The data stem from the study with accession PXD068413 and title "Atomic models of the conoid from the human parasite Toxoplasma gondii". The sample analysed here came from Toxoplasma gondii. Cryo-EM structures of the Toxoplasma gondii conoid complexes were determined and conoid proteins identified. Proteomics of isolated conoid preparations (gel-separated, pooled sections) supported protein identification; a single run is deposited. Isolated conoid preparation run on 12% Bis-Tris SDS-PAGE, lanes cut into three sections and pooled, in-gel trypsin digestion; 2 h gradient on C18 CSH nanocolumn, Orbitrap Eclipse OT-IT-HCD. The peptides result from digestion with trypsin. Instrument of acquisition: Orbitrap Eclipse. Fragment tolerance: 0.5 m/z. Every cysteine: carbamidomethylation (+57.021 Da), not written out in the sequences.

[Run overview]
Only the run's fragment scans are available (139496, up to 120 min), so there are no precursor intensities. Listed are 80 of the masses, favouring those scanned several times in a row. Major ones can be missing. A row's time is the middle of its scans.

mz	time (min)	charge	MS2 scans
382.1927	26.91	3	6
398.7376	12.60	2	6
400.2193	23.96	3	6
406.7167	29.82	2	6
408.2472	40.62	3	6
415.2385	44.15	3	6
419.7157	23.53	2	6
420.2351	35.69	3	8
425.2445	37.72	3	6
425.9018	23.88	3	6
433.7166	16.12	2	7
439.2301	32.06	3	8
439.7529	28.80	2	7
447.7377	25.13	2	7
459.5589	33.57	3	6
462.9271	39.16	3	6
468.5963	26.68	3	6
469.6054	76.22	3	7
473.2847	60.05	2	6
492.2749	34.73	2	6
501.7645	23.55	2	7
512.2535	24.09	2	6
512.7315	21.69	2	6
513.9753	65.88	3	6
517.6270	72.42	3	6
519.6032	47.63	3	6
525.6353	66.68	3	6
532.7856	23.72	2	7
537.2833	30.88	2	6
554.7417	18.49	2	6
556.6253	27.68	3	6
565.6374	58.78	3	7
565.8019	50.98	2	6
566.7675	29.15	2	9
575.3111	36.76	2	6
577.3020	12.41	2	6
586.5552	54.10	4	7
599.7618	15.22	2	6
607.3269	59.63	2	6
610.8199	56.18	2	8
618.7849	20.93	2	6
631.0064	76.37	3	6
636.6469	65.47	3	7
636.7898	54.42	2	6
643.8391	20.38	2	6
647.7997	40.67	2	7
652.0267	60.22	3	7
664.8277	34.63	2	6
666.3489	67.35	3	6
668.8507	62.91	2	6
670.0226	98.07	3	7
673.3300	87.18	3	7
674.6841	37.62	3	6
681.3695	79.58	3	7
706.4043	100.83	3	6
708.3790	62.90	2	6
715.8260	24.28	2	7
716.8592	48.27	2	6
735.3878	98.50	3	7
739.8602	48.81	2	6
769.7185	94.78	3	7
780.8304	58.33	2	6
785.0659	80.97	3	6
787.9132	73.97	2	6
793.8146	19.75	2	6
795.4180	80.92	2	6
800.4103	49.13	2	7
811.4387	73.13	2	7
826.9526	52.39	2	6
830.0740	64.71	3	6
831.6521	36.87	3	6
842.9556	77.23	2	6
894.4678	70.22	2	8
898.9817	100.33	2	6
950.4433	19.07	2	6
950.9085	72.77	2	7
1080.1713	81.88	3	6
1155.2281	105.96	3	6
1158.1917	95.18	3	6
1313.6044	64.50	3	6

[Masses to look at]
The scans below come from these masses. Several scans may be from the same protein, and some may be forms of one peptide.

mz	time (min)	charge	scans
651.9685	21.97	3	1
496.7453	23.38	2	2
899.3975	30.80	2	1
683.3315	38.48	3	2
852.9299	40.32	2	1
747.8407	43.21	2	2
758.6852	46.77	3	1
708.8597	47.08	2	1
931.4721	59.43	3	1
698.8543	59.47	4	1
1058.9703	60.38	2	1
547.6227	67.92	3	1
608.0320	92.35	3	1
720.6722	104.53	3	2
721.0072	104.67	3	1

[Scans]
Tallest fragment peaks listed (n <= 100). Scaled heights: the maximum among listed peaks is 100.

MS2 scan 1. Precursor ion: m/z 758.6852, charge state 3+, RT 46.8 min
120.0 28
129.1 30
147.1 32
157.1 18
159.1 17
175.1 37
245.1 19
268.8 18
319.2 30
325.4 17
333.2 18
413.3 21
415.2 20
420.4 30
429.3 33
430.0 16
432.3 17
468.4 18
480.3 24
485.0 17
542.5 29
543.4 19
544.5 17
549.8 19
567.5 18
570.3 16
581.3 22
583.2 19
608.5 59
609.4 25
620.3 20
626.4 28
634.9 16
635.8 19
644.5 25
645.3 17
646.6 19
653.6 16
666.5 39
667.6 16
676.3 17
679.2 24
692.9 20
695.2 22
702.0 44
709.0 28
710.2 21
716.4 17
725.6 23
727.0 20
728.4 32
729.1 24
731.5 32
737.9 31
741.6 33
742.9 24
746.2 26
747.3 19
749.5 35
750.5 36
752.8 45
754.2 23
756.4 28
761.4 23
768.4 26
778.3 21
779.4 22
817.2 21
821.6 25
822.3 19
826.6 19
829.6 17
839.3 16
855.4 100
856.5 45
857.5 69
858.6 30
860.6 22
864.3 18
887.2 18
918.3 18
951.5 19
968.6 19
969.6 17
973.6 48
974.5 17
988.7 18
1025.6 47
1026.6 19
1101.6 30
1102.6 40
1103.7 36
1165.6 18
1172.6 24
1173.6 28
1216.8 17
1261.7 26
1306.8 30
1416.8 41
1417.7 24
Matched peaks:
- 175.1: y1
- 319.2: y3
- 608.5: y6
- 768.4: y7
- 855.4: y8
- 968.6: y9
- 485.0: y9^2
- 1025.6: y10
- 1172.6: y11
- 1416.8: y13
- 709.0: y13^2
- 413.3: b3
- 756.4: b6
- 857.5: b7
- 429.3: b7^2
- 1101.6: b9
- 653.6: b11^2
- 644.5: b11-H2O^2
- 752.8: prec-H2O^3
- 120.0: Imm-F
- 609.4: y6 iso1
- 856.5: y8 iso1
- 858.6: b7 iso1
- 1026.6: y10 iso1
- 1417.7: y13 iso1
Putative peptide: RQQSQQTPFFGISCSSDGSR picked at isotope +1
Estimated confidence: 99%

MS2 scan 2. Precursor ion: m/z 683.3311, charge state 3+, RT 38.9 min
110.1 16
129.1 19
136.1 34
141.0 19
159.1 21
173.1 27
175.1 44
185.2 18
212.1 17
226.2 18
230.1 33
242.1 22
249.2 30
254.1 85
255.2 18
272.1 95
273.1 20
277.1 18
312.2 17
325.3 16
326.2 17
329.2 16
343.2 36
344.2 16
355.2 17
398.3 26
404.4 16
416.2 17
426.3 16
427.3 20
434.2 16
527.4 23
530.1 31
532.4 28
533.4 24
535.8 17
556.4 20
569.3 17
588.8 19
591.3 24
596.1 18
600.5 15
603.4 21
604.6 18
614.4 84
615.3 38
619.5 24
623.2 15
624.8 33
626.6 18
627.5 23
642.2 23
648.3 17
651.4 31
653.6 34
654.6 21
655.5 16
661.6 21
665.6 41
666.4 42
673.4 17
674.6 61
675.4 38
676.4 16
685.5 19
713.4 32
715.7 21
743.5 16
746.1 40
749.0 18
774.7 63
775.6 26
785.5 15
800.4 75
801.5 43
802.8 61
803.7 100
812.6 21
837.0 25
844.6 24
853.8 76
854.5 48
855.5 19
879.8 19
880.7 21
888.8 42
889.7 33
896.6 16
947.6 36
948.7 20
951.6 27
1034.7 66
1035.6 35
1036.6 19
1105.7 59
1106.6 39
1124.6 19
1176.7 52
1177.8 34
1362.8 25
Matched peaks:
- 175.1: y1
- 312.2: y2
- 527.4: y4
- 614.4: y5
- 713.4: y6
- 800.4: y7
- 947.6: y8
- 1034.7: y9
- 1105.7: y10
- 1176.7: y11
- 588.8: y11^2
- 653.6: y12^2
- 1362.8: y13
- 746.1: y15^2
- 774.7: y16^2
- 802.8: y17^2
- 853.8: y18^2
- 888.8: y19^2
- 159.1: b2
- 272.1: b3
- 343.2: b4
- 743.5: b10
- 624.8: b15^2
- 325.3: b4-H2O
- 426.3: b5-H2O
- 110.1: Imm-H
- 801.5: y7 iso1
- 948.7: y8 iso1
- 1035.6: y9 iso1
- 1106.6: y10 iso1
- 1177.8: y11 iso1
Putative peptide: ASLATGGGAGEAASFSVSSQHR
Estimated confidence: 99%

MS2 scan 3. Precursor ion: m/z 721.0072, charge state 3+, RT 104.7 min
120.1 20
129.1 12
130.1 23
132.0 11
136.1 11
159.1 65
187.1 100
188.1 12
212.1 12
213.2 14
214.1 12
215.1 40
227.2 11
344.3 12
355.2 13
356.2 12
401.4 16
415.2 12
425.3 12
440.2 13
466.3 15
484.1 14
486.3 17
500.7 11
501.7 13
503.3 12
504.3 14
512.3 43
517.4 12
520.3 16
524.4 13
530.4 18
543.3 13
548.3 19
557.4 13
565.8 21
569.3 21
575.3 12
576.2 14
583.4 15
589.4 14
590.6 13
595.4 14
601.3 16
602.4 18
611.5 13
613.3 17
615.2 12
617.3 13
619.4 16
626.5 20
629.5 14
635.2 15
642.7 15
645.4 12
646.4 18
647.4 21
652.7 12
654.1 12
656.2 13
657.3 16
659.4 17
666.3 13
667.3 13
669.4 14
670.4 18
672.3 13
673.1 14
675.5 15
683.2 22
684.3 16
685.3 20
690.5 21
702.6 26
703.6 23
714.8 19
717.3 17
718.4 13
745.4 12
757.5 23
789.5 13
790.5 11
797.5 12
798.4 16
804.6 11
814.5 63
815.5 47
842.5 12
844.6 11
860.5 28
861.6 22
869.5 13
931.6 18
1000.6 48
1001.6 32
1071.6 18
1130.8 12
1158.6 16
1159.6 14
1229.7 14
Matched peaks:
- 512.3: y4
- 583.4: y5
- 670.4: y6
- 757.5: y7
- 814.5: y8
- 1000.6: y9
- 1158.6: y11
- 1229.7: y12
- 215.1: b2
- 344.3: b3
- 548.3: b5
- 647.4: b6
- 860.5: b9
- 931.6: b10
- 702.6: b15^2
- 797.5: y8-NH3
- 530.4: b5-H2O
- 842.5: b9-H2O
- 187.1: a2
- 520.3: a5
- 619.4: a6
- 789.5: b8 or b17^2
- 1071.6: y10 or b12-H2O
- 159.1: Imm-W
- 1001.6: y9 iso1
- 1159.6: y11 iso1
Putative peptide: DVEGFVAAAAASAWGSSAHENI picked at isotope +1
Estimated confidence: 99%

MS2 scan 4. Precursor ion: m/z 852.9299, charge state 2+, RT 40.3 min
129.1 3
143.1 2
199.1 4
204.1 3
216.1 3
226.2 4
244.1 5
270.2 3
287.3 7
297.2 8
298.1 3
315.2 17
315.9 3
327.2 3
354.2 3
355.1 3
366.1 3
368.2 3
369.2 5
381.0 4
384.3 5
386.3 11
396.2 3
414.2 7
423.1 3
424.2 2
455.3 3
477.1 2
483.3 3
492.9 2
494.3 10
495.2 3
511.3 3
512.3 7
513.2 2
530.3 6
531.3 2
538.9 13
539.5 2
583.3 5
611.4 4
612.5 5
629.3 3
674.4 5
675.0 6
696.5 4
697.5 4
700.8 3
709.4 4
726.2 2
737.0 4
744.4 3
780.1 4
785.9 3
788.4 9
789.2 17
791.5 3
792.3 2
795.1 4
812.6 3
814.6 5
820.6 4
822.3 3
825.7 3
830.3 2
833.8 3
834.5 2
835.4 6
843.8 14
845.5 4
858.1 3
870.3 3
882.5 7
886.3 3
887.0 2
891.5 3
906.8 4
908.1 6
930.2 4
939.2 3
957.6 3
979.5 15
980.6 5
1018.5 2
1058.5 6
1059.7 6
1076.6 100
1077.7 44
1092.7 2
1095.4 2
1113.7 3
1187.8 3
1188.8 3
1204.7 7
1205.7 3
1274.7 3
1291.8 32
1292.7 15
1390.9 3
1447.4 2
Matched peaks:
- 696.5: y6
- 882.5: y8
- 979.5: y9
- 1076.6: y10
- 538.9: y10^2
- 1204.7: y11
- 1291.8: y12
- 315.2: b4
- 629.3: b7
- 1059.7: y10-NH3
- 1274.7: y12-NH3
- 226.2: b3-H2O
- 297.2: b4-H2O
- 483.3: b6-H2O
- 611.4: b7-H2O
- 612.5: b7-NH3
- 709.4: b8-NH3
- 287.3: a4
- 386.3: a5
- 843.8: prec-H2O^2
- 980.6: y9 iso1
- 1077.7: y10 iso1
- 1205.7: y11 iso1
- 1292.7: y12 iso1
Putative peptide: VGSAVSQPPGEIYSGTR
Estimated confidence: 99%

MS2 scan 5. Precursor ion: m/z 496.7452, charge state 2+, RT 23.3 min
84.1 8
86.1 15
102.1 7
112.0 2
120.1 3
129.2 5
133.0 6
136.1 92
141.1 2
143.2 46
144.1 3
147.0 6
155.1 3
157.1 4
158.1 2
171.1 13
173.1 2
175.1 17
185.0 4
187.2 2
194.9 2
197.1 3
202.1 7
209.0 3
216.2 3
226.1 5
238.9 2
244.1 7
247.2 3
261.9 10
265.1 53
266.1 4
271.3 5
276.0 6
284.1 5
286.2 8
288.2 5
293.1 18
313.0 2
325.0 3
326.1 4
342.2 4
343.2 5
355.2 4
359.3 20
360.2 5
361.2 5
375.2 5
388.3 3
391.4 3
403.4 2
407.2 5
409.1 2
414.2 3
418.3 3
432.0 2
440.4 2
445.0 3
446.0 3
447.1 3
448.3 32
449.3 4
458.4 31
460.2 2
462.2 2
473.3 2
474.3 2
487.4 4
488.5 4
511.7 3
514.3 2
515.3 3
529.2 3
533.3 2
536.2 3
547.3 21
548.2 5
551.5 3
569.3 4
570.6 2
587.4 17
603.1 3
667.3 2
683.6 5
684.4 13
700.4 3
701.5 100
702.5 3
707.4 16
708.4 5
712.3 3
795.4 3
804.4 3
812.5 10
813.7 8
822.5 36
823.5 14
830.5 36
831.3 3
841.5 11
Matched peaks:
- 175.1: y1
- 361.2: y3
- 448.3: y4
- 547.3: y5
- 707.4: y6
- 822.5: y7
- 171.1: b2
- 286.2: b3
- 265.1: y5-H2O^2
- 804.4: y7-H2O
- 143.2: a2
- 86.1: Imm-L/I
- 449.3: y4 iso1
- 548.2: y5 iso1
- 708.4: y6 iso1
- 823.5: y7 iso1
Putative peptide: GIDCVSVSR
Estimated confidence: 98%

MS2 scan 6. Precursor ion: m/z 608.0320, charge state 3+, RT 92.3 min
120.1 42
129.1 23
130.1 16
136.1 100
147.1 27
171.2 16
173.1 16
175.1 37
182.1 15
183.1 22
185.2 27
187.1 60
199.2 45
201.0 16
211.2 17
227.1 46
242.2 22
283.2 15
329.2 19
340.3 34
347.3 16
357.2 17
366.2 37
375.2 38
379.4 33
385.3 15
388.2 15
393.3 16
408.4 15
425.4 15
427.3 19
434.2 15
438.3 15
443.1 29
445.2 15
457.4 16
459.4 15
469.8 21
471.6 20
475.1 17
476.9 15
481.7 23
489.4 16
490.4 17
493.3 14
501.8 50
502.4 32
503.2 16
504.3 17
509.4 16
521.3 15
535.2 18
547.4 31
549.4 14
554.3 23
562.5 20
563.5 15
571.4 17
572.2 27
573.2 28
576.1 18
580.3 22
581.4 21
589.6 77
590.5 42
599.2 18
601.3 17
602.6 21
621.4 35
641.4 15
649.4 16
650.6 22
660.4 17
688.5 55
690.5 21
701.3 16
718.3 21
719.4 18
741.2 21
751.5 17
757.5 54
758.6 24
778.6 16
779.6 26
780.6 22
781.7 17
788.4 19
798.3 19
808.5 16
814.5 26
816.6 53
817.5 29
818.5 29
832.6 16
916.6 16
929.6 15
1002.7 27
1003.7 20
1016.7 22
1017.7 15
Matched peaks:
- 175.1: y1
- 375.2: y3
- 490.4: y4
- 589.6: y5
- 688.5: y6
- 816.6: y7
- 929.6: y8
- 1016.7: y9
- 573.2: y10^2
- 621.4: y11^2
- 227.1: b2
- 340.3: b3
- 199.2: a2
- 817.5: y7 iso1
- 1017.7: y9 iso1
Putative peptide: LLLIQPQSLQVVDSIR
Estimated confidence: 99%

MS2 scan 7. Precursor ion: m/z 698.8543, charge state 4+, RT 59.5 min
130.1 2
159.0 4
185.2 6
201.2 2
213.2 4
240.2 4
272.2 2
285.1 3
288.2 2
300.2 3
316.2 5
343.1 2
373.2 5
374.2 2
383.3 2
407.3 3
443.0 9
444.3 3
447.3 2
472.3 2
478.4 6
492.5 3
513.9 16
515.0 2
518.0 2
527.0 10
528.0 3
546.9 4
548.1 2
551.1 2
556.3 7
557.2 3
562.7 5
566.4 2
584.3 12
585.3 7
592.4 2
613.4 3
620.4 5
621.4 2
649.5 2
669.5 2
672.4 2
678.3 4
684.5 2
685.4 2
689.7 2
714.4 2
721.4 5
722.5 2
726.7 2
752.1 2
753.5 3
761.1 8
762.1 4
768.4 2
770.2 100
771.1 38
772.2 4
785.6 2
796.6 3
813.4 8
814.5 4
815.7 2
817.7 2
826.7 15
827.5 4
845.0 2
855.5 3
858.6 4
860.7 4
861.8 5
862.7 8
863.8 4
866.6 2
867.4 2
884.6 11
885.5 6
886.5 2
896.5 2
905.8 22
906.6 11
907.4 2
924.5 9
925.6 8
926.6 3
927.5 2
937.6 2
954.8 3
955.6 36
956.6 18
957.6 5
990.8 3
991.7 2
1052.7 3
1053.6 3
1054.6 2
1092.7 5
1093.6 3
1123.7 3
Matched peaks:
- 383.3: y3
- 858.6: y8
- 955.6: y9
- 1092.7: y10
- 770.2: y14^2
- 513.9: y14^3
- 826.7: y15^2
- 905.8: y17^2
- 213.2: b2
- 300.2: b3
- 613.4: b6
- 684.5: b7
- 813.4: b8
- 884.6: b9
- 443.0: b9^2
- 761.1: y14-H2O^2
- 185.2: a2
- 814.5: b8 iso1
- 885.5: b9 iso1
- 956.6: y9 iso1
- 1093.6: y10 iso1
Putative peptide: VLSQGQAEAVSALPSDFHPSTSSIHAR
Estimated confidence: 99%

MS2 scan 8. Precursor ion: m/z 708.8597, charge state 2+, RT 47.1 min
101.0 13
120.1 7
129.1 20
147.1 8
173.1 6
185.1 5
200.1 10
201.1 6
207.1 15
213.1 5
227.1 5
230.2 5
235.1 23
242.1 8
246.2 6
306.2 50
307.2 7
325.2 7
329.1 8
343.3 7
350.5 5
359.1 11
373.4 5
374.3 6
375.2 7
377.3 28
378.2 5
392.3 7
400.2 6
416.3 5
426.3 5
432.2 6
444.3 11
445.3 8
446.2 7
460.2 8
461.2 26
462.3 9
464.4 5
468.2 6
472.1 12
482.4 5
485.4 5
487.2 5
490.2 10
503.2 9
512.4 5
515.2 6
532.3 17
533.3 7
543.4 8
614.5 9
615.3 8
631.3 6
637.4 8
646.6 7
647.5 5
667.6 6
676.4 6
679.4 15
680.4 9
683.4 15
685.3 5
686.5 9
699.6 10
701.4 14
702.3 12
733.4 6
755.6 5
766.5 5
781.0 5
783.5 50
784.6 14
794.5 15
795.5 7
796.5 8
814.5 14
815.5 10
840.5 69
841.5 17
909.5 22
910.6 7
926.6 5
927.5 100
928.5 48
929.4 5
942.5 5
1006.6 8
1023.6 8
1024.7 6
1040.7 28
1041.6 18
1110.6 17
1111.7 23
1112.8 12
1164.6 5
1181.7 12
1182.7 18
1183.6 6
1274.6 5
Matched peaks:
- 460.2: y4
- 686.5: y6
- 783.5: y7
- 392.3: y7^2
- 840.5: y8
- 927.5: y9
- 464.4: y9^2
- 1040.7: y10
- 1111.7: y11
- 1182.7: y12
- 235.1: b2
- 306.2: b3
- 377.3: b4
- 766.5: y7-NH3
- 909.5: y9-H2O
- 1023.6: y10-NH3
- 1164.6: y12-H2O
- 207.1: a2
- 359.1: y3 or b4-H2O
- 120.1: Imm-F
- 378.2: b4 iso1
- 784.6: y7 iso1
- 841.5: y8 iso1
- 928.5: y9 iso1
- 1024.7: y10-NH3 iso1
- 1041.6: y10 iso1
- 1112.8: y11 iso1
- 1183.6: y12 iso1
Putative peptide: SFAALSGPPETSPR
Estimated confidence: 99%

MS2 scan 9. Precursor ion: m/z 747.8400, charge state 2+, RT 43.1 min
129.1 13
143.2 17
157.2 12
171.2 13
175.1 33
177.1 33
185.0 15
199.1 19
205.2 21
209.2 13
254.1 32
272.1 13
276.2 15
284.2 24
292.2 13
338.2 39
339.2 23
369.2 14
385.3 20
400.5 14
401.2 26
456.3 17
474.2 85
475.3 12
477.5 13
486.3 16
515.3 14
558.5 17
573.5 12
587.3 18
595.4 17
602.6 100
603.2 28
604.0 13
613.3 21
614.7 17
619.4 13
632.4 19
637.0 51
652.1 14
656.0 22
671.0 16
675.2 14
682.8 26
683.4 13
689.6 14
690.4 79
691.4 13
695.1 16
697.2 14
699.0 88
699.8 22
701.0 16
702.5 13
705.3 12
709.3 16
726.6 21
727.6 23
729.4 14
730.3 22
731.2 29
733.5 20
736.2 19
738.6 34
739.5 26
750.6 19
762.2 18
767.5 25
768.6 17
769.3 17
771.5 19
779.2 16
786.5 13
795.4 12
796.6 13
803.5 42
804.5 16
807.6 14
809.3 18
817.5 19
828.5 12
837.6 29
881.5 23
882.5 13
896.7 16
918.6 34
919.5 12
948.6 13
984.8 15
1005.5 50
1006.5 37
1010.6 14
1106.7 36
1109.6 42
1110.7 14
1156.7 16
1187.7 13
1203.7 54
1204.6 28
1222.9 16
Matched peaks:
- 175.1: y1
- 474.2: y4
- 603.2: y5
- 690.4: y6
- 803.5: y7
- 918.6: y8
- 1005.5: y9
- 1106.7: y10
- 1203.7: y11
- 602.6: y11^2
- 205.2: b2
- 292.2: b3
- 157.2: y1-H2O
- 456.3: y4-H2O
- 177.1: a2
- 738.6: prec-H2O^2
- 475.3: y4 iso1
- 691.4: y6 iso1
- 804.5: y7 iso1
- 919.5: y8 iso1
- 1006.5: y9 iso1
- 1204.6: y11 iso1
Putative peptide: GFSPTSDLSEPSDR
Estimated confidence: 99%

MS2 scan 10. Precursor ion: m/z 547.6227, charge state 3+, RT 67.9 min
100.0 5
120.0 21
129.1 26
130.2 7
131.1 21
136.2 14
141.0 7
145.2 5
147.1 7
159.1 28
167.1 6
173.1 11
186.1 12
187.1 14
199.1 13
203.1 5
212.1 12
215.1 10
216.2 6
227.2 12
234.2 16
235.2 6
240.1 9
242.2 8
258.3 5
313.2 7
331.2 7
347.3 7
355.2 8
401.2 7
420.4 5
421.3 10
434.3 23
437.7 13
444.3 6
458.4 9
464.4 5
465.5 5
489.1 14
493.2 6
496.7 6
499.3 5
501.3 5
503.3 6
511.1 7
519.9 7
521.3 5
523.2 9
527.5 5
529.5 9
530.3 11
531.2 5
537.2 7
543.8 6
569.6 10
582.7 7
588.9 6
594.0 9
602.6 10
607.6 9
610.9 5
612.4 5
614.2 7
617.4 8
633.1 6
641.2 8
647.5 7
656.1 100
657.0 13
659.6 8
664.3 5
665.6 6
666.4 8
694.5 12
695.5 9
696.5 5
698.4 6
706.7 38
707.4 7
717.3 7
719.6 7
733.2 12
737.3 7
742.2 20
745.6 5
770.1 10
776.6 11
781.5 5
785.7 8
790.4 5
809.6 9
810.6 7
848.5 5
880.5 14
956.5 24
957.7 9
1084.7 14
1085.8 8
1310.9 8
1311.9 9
Matched peaks:
- 147.1: y1
- 234.2: y2
- 347.3: y3
- 434.3: y4
- 694.5: y6
- 809.6: y7
- 956.5: y8
- 1084.7: y9
- 607.6: y10^2
- 1310.9: y11
- 656.1: y11^2
- 437.7: y11^3
- 706.7: y12^2
- 742.2: y13^2
- 785.7: y14^2
- 159.1: b2
- 331.2: b4
- 129.1: y1-H2O
- 530.3: y5-NH3
- 776.6: y14-H2O^2
- 212.1: b3-H2O
- 313.2: b4-H2O
- 131.1: a2
- 120.0: Imm-F
- 531.2: y5-NH3 iso1
- 957.7: y8 iso1
- 1085.8: y9 iso1
Putative peptide: ASATPEKFDFLSLSK
Estimated confidence: 99%

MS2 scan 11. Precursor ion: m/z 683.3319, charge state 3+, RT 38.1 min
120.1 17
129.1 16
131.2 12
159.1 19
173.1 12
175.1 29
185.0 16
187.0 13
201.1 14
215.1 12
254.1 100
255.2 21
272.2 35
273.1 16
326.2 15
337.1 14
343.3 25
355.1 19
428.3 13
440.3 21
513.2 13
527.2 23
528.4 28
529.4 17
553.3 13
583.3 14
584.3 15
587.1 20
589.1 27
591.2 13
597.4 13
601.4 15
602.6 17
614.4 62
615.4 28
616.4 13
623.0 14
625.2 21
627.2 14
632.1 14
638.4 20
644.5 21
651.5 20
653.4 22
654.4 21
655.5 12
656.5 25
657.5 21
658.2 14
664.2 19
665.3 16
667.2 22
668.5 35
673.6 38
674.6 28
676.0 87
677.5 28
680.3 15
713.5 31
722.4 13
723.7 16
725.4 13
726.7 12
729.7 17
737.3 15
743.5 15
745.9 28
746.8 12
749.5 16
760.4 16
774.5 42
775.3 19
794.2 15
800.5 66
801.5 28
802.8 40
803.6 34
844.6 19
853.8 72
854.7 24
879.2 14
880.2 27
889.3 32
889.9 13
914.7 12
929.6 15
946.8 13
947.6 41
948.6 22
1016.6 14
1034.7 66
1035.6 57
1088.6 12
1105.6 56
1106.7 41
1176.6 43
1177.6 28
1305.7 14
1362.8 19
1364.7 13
Same precursor as scan 2. Shared peaks include that scan's y11^2, y12^2, y13, y15^2, y16^2, y17^2, y18^2 and y19^2.
Matched peaks:
- 175.1: y1
- 440.3: y3
- 527.2: y4
- 614.4: y5
- 713.5: y6
- 800.5: y7
- 947.6: y8
- 1034.7: y9
- 1105.6: y10
- 553.3: y10^2
- 1176.6: y11
- 589.1: y11^2
- 1305.7: y12
- 653.4: y12^2
- 1362.8: y13
- 745.9: y15^2
- 774.5: y16^2
- 802.8: y17^2
- 853.8: y18^2
- 889.3: y19^2
- 159.1: b2
- 272.2: b3
- 343.3: b4
- 743.5: b10
- 668.5: b16^2
- 1016.6: y9-H2O
- 1088.6: y10-NH3
- 725.4: b10-H2O
- 131.2: a2
- 597.4: b8-H2O or y5-NH3
- 677.5: prec-H2O^3
- 120.1: Imm-F
- 801.5: y7 iso1
- 948.6: y8 iso1
- 1106.7: y10 iso1
- 1177.6: y11 iso1
Putative peptide: ASLATGGGAGEAASFSVSSQHR
Estimated confidence: 99%

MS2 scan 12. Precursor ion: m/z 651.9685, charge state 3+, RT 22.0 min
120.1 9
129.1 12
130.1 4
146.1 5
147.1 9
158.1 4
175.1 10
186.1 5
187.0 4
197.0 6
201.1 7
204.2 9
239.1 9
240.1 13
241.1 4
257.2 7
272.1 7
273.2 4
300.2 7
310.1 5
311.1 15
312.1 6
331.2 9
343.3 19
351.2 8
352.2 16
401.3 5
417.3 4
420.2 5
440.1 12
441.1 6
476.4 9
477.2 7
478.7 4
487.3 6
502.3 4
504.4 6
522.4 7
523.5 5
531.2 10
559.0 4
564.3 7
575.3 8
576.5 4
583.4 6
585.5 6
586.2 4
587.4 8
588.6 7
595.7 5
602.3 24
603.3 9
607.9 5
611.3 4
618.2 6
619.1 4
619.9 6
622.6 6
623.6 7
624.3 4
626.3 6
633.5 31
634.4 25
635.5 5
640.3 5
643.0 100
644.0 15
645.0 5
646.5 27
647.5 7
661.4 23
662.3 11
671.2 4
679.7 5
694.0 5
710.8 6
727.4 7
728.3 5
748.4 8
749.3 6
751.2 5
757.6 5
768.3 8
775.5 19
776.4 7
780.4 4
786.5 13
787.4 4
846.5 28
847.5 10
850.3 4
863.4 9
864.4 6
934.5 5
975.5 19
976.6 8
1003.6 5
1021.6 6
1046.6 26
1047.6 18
Matched peaks:
- 175.1: y1
- 420.2: y4
- 239.1: y5^2
- 564.3: y6
- 661.4: y7
- 331.2: y7^2
- 748.4: y8
- 863.4: y9
- 934.5: y10
- 531.2: b5
- 602.3: b6
- 786.5: b8
- 129.1: a1
- 120.1: Imm-F
- 603.3: b6 iso1
- 662.3: y7 iso1
- 787.4: b8 iso1
- 864.4: y9 iso1
Putative peptide: RGSTEAPSFSADSPSGSGTR
Estimated confidence: 99%

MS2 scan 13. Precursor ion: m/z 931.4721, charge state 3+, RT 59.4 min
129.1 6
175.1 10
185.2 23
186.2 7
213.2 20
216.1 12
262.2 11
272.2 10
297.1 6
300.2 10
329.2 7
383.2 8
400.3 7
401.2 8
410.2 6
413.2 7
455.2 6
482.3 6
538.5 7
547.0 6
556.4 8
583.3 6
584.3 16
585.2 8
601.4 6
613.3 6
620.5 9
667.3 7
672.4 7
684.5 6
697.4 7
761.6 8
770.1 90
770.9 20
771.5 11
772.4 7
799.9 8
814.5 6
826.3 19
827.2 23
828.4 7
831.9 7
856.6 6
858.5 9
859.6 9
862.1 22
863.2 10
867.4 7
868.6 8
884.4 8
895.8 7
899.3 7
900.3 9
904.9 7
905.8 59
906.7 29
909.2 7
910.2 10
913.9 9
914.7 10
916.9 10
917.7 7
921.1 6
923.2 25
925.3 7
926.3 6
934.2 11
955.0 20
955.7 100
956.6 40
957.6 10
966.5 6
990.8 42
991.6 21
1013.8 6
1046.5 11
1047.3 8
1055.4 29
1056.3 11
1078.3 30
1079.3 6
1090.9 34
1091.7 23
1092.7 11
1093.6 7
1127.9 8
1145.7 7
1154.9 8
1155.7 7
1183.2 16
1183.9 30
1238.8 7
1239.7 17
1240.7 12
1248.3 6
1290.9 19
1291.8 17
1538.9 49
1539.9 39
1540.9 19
Same neutral mass as scan 7, at another charge and at about the same time. Recurring here: scan 7's b6, b7, b9, y3, y8, y9, y14^2 and y17^2.
Matched peaks:
- 175.1: y1
- 383.2: y3
- 583.3: y5
- 771.5: y7
- 858.5: y8
- 955.7: y9
- 547.0: y10^2
- 1239.7: y11
- 620.5: y11^2
- 1538.9: y14
- 770.1: y14^2
- 862.1: y16^2
- 905.8: y17^2
- 955.0: y18^2
- 990.8: y19^2
- 1055.4: y20^2
- 1090.9: y21^2
- 1154.9: y22^2
- 1183.2: y23^2
- 1290.9: y25^2
- 213.2: b2
- 300.2: b3
- 613.3: b6
- 684.5: b7
- 884.4: b9
- 867.4: b9-NH3
- 966.5: b10-NH3
- 185.2: a2
- 272.2: a3
- 772.4: y7 iso1
- 956.6: y9 iso1
- 1240.7: y11 iso1
- 1539.9: y14 iso1
Putative peptide: VLSQGQAEAVSALPSDFHPSTSSIHAR
Estimated confidence: 99%

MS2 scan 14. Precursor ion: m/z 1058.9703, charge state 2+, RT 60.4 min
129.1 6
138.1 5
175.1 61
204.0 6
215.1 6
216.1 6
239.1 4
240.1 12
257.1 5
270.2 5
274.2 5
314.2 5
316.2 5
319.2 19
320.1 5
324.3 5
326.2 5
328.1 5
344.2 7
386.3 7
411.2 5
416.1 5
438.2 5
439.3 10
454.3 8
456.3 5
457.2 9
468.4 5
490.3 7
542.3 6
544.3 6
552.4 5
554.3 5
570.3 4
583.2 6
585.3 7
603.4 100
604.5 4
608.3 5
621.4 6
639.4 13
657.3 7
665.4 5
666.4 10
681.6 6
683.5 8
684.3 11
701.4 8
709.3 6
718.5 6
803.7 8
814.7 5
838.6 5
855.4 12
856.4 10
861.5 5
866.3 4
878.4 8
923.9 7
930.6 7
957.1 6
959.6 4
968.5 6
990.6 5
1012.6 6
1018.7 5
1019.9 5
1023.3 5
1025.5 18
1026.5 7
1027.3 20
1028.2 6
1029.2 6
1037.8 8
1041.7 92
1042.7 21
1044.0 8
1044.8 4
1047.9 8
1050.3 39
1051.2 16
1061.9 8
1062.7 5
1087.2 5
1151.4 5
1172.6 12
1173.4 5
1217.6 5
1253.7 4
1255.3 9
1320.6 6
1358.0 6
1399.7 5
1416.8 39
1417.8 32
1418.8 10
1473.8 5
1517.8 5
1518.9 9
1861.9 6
Matched peaks:
- 175.1: y1
- 319.2: y3
- 608.3: y6
- 855.4: y8
- 968.5: y9
- 1025.5: y10
- 1172.6: y11
- 1416.8: y13
- 1517.8: y14
- 257.1: b2
- 344.2: b3
- 701.4: b6
- 416.1: y4-H2O
- 1399.7: y13-NH3
- 239.1: b2-H2O
- 240.1: b2-NH3
- 326.2: b3-H2O
- 454.3: b4-H2O
- 583.2: b5-NH3
- 683.5: b6-H2O
- 684.3: b6-NH3
- 316.2: a3
- 1050.3: prec-H2O^2
- 1026.5: y10 iso1
- 1173.4: y11 iso1
- 1417.8: y13 iso1
Putative peptide: QQSQQTPFFGISCSSDGSR
Estimated confidence: 99%

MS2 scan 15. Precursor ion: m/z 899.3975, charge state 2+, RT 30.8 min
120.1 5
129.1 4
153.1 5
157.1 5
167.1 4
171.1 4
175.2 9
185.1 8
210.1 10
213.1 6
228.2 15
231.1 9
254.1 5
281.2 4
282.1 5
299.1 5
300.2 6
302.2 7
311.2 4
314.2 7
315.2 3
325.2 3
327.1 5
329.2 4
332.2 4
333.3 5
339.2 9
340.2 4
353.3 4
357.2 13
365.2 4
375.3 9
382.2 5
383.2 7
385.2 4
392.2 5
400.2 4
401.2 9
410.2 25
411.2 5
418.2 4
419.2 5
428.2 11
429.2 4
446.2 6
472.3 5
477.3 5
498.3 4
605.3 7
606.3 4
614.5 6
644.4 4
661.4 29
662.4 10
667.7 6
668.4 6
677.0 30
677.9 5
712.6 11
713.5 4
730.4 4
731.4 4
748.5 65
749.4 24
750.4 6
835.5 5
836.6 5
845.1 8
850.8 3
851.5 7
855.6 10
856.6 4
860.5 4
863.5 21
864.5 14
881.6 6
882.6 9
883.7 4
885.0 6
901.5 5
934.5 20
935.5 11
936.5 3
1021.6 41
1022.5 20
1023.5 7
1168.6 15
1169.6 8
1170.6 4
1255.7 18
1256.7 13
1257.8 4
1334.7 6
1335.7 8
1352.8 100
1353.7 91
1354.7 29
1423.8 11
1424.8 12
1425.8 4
Compared with scan 12, the neutral mass is about 156.10 Da lighter. Shared peaks include scan 12's y1, y7, y8, y9 and y10. Shifted by that mass: scan 12's b5 to 375.3 (b4 here), b6 to 446.2 (b5 here).
Matched peaks:
- 175.2: y1
- 333.3: y3
- 477.3: y5
- 661.4: y7
- 748.5: y8
- 863.5: y9
- 934.5: y10
- 1021.6: y11
- 1168.6: y12
- 1255.7: y13
- 1352.8: y14
- 677.0: y14^2
- 1423.8: y15
- 712.6: y15^2
- 375.3: b4
- 446.2: b5
- 864.5: b9
- 644.4: y7-NH3
- 730.4: y8-H2O
- 731.4: y8-NH3
- 1334.7: y14-H2O
- 1335.7: y14-NH3
- 228.2: b3-H2O
- 357.2: b4-H2O
- 428.2: b5-H2O
- 418.2: a5
- 429.2: b5-H2O iso1
- 662.4: y7 iso1
- 1022.5: y11 iso1
- 1169.6: y12 iso1
- 1256.7: y13 iso1
- 1353.7: y14 iso1
Putative peptide: GSTEAPSFSADSPSGSGTR
Estimated confidence: 99%

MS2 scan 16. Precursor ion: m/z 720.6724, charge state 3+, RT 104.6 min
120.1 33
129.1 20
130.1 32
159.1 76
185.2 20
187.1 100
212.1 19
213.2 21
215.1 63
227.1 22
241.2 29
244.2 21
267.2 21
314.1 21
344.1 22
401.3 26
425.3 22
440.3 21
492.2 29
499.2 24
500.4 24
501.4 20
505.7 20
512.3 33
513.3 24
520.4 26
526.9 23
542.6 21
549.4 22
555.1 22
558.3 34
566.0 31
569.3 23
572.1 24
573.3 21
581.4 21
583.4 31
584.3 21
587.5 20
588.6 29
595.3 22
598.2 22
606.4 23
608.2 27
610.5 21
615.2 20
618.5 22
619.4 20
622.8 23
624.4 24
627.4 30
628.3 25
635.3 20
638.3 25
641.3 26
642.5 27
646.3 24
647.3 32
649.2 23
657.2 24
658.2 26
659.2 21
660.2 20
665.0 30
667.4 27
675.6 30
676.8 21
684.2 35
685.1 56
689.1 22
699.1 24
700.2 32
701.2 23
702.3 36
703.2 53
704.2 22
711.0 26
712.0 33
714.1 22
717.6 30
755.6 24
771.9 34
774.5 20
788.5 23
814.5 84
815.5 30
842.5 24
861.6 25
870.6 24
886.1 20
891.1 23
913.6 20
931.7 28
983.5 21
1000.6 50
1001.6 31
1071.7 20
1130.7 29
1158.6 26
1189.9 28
Matched peaks:
- 512.3: y4
- 583.4: y5
- 814.5: y8
- 1000.6: y9
- 1071.7: y10
- 1158.6: y11
- 215.1: b2
- 344.1: b3
- 401.3: b4
- 647.3: b6
- 702.3: b15^2
- 842.5: b9-H2O
- 187.1: a2
- 120.1: Imm-F
- 159.1: Imm-W
- 815.5: y8 iso1
- 1001.6: y9 iso1
Putative peptide: DVEGFVAAAAASAWGSSAHENI
Estimated confidence: 95%

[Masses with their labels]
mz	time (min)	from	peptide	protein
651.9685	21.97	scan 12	RGSTEAPSFSADSPSGSGTR	Centrosomal protein of 44 kDa (S8G2T0)
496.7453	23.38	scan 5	GIDCVSVSR	Centrosomal protein of 44 kDa (S8G2T0)
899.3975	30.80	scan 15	GSTEAPSFSADSPSGSGTR	Centrosomal protein of 44 kDa (S8G2T0)
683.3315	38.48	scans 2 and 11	ASLATGGGAGEAASFSVSSQHR	Centrosomal protein of 44 kDa (S8G2T0)
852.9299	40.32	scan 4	VGSAVSQPPGEIYSGTR	Centrosomal protein of 44 kDa (S8G2T0)
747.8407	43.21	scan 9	GFSPTSDLSEPSDR	Centrosomal protein of 44 kDa (S8G2T0)
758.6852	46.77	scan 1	RQQSQQTPFFGISCSSDGSR picked at isotope +1	Centrosomal protein of 44 kDa (S8G2T0)
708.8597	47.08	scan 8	SFAALSGPPETSPR	Centrosomal protein of 44 kDa (S8G2T0)
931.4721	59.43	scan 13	VLSQGQAEAVSALPSDFHPSTSSIHAR	Centrosomal protein of 44 kDa (S8G2T0)
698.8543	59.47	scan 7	VLSQGQAEAVSALPSDFHPSTSSIHAR	Centrosomal protein of 44 kDa (S8G2T0)
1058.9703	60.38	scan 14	QQSQQTPFFGISCSSDGSR	Centrosomal protein of 44 kDa (S8G2T0)
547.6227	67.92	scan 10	ASATPEKFDFLSLSK	Centrosomal protein of 44 kDa (S8G2T0)
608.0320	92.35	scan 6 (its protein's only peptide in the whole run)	LLLIQPQSLQVVDSIR	WD domain, G-beta repeat-containing protein (A0A125YI09) (rests on one peptide)
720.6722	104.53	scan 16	DVEGFVAAAAASAWGSSAHENI	Centrosomal protein of 44 kDa (S8G2T0)
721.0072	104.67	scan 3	DVEGFVAAAAASAWGSSAHENI picked at isotope +1	Centrosomal protein of 44 kDa (S8G2T0)

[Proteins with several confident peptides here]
- Scans 1, 2, 3, 4, 5, 7, 8, 9, 10, 11, 12, 13, 14, 15 and 16: 12 peptides of Centrosomal protein of 44 kDa (TGME49_313790, S8G2T0). These scans cover residues 597-645, 657-670, 679-698, 718-743, 755-788, 809-823 and 832-853 of its 853 residues.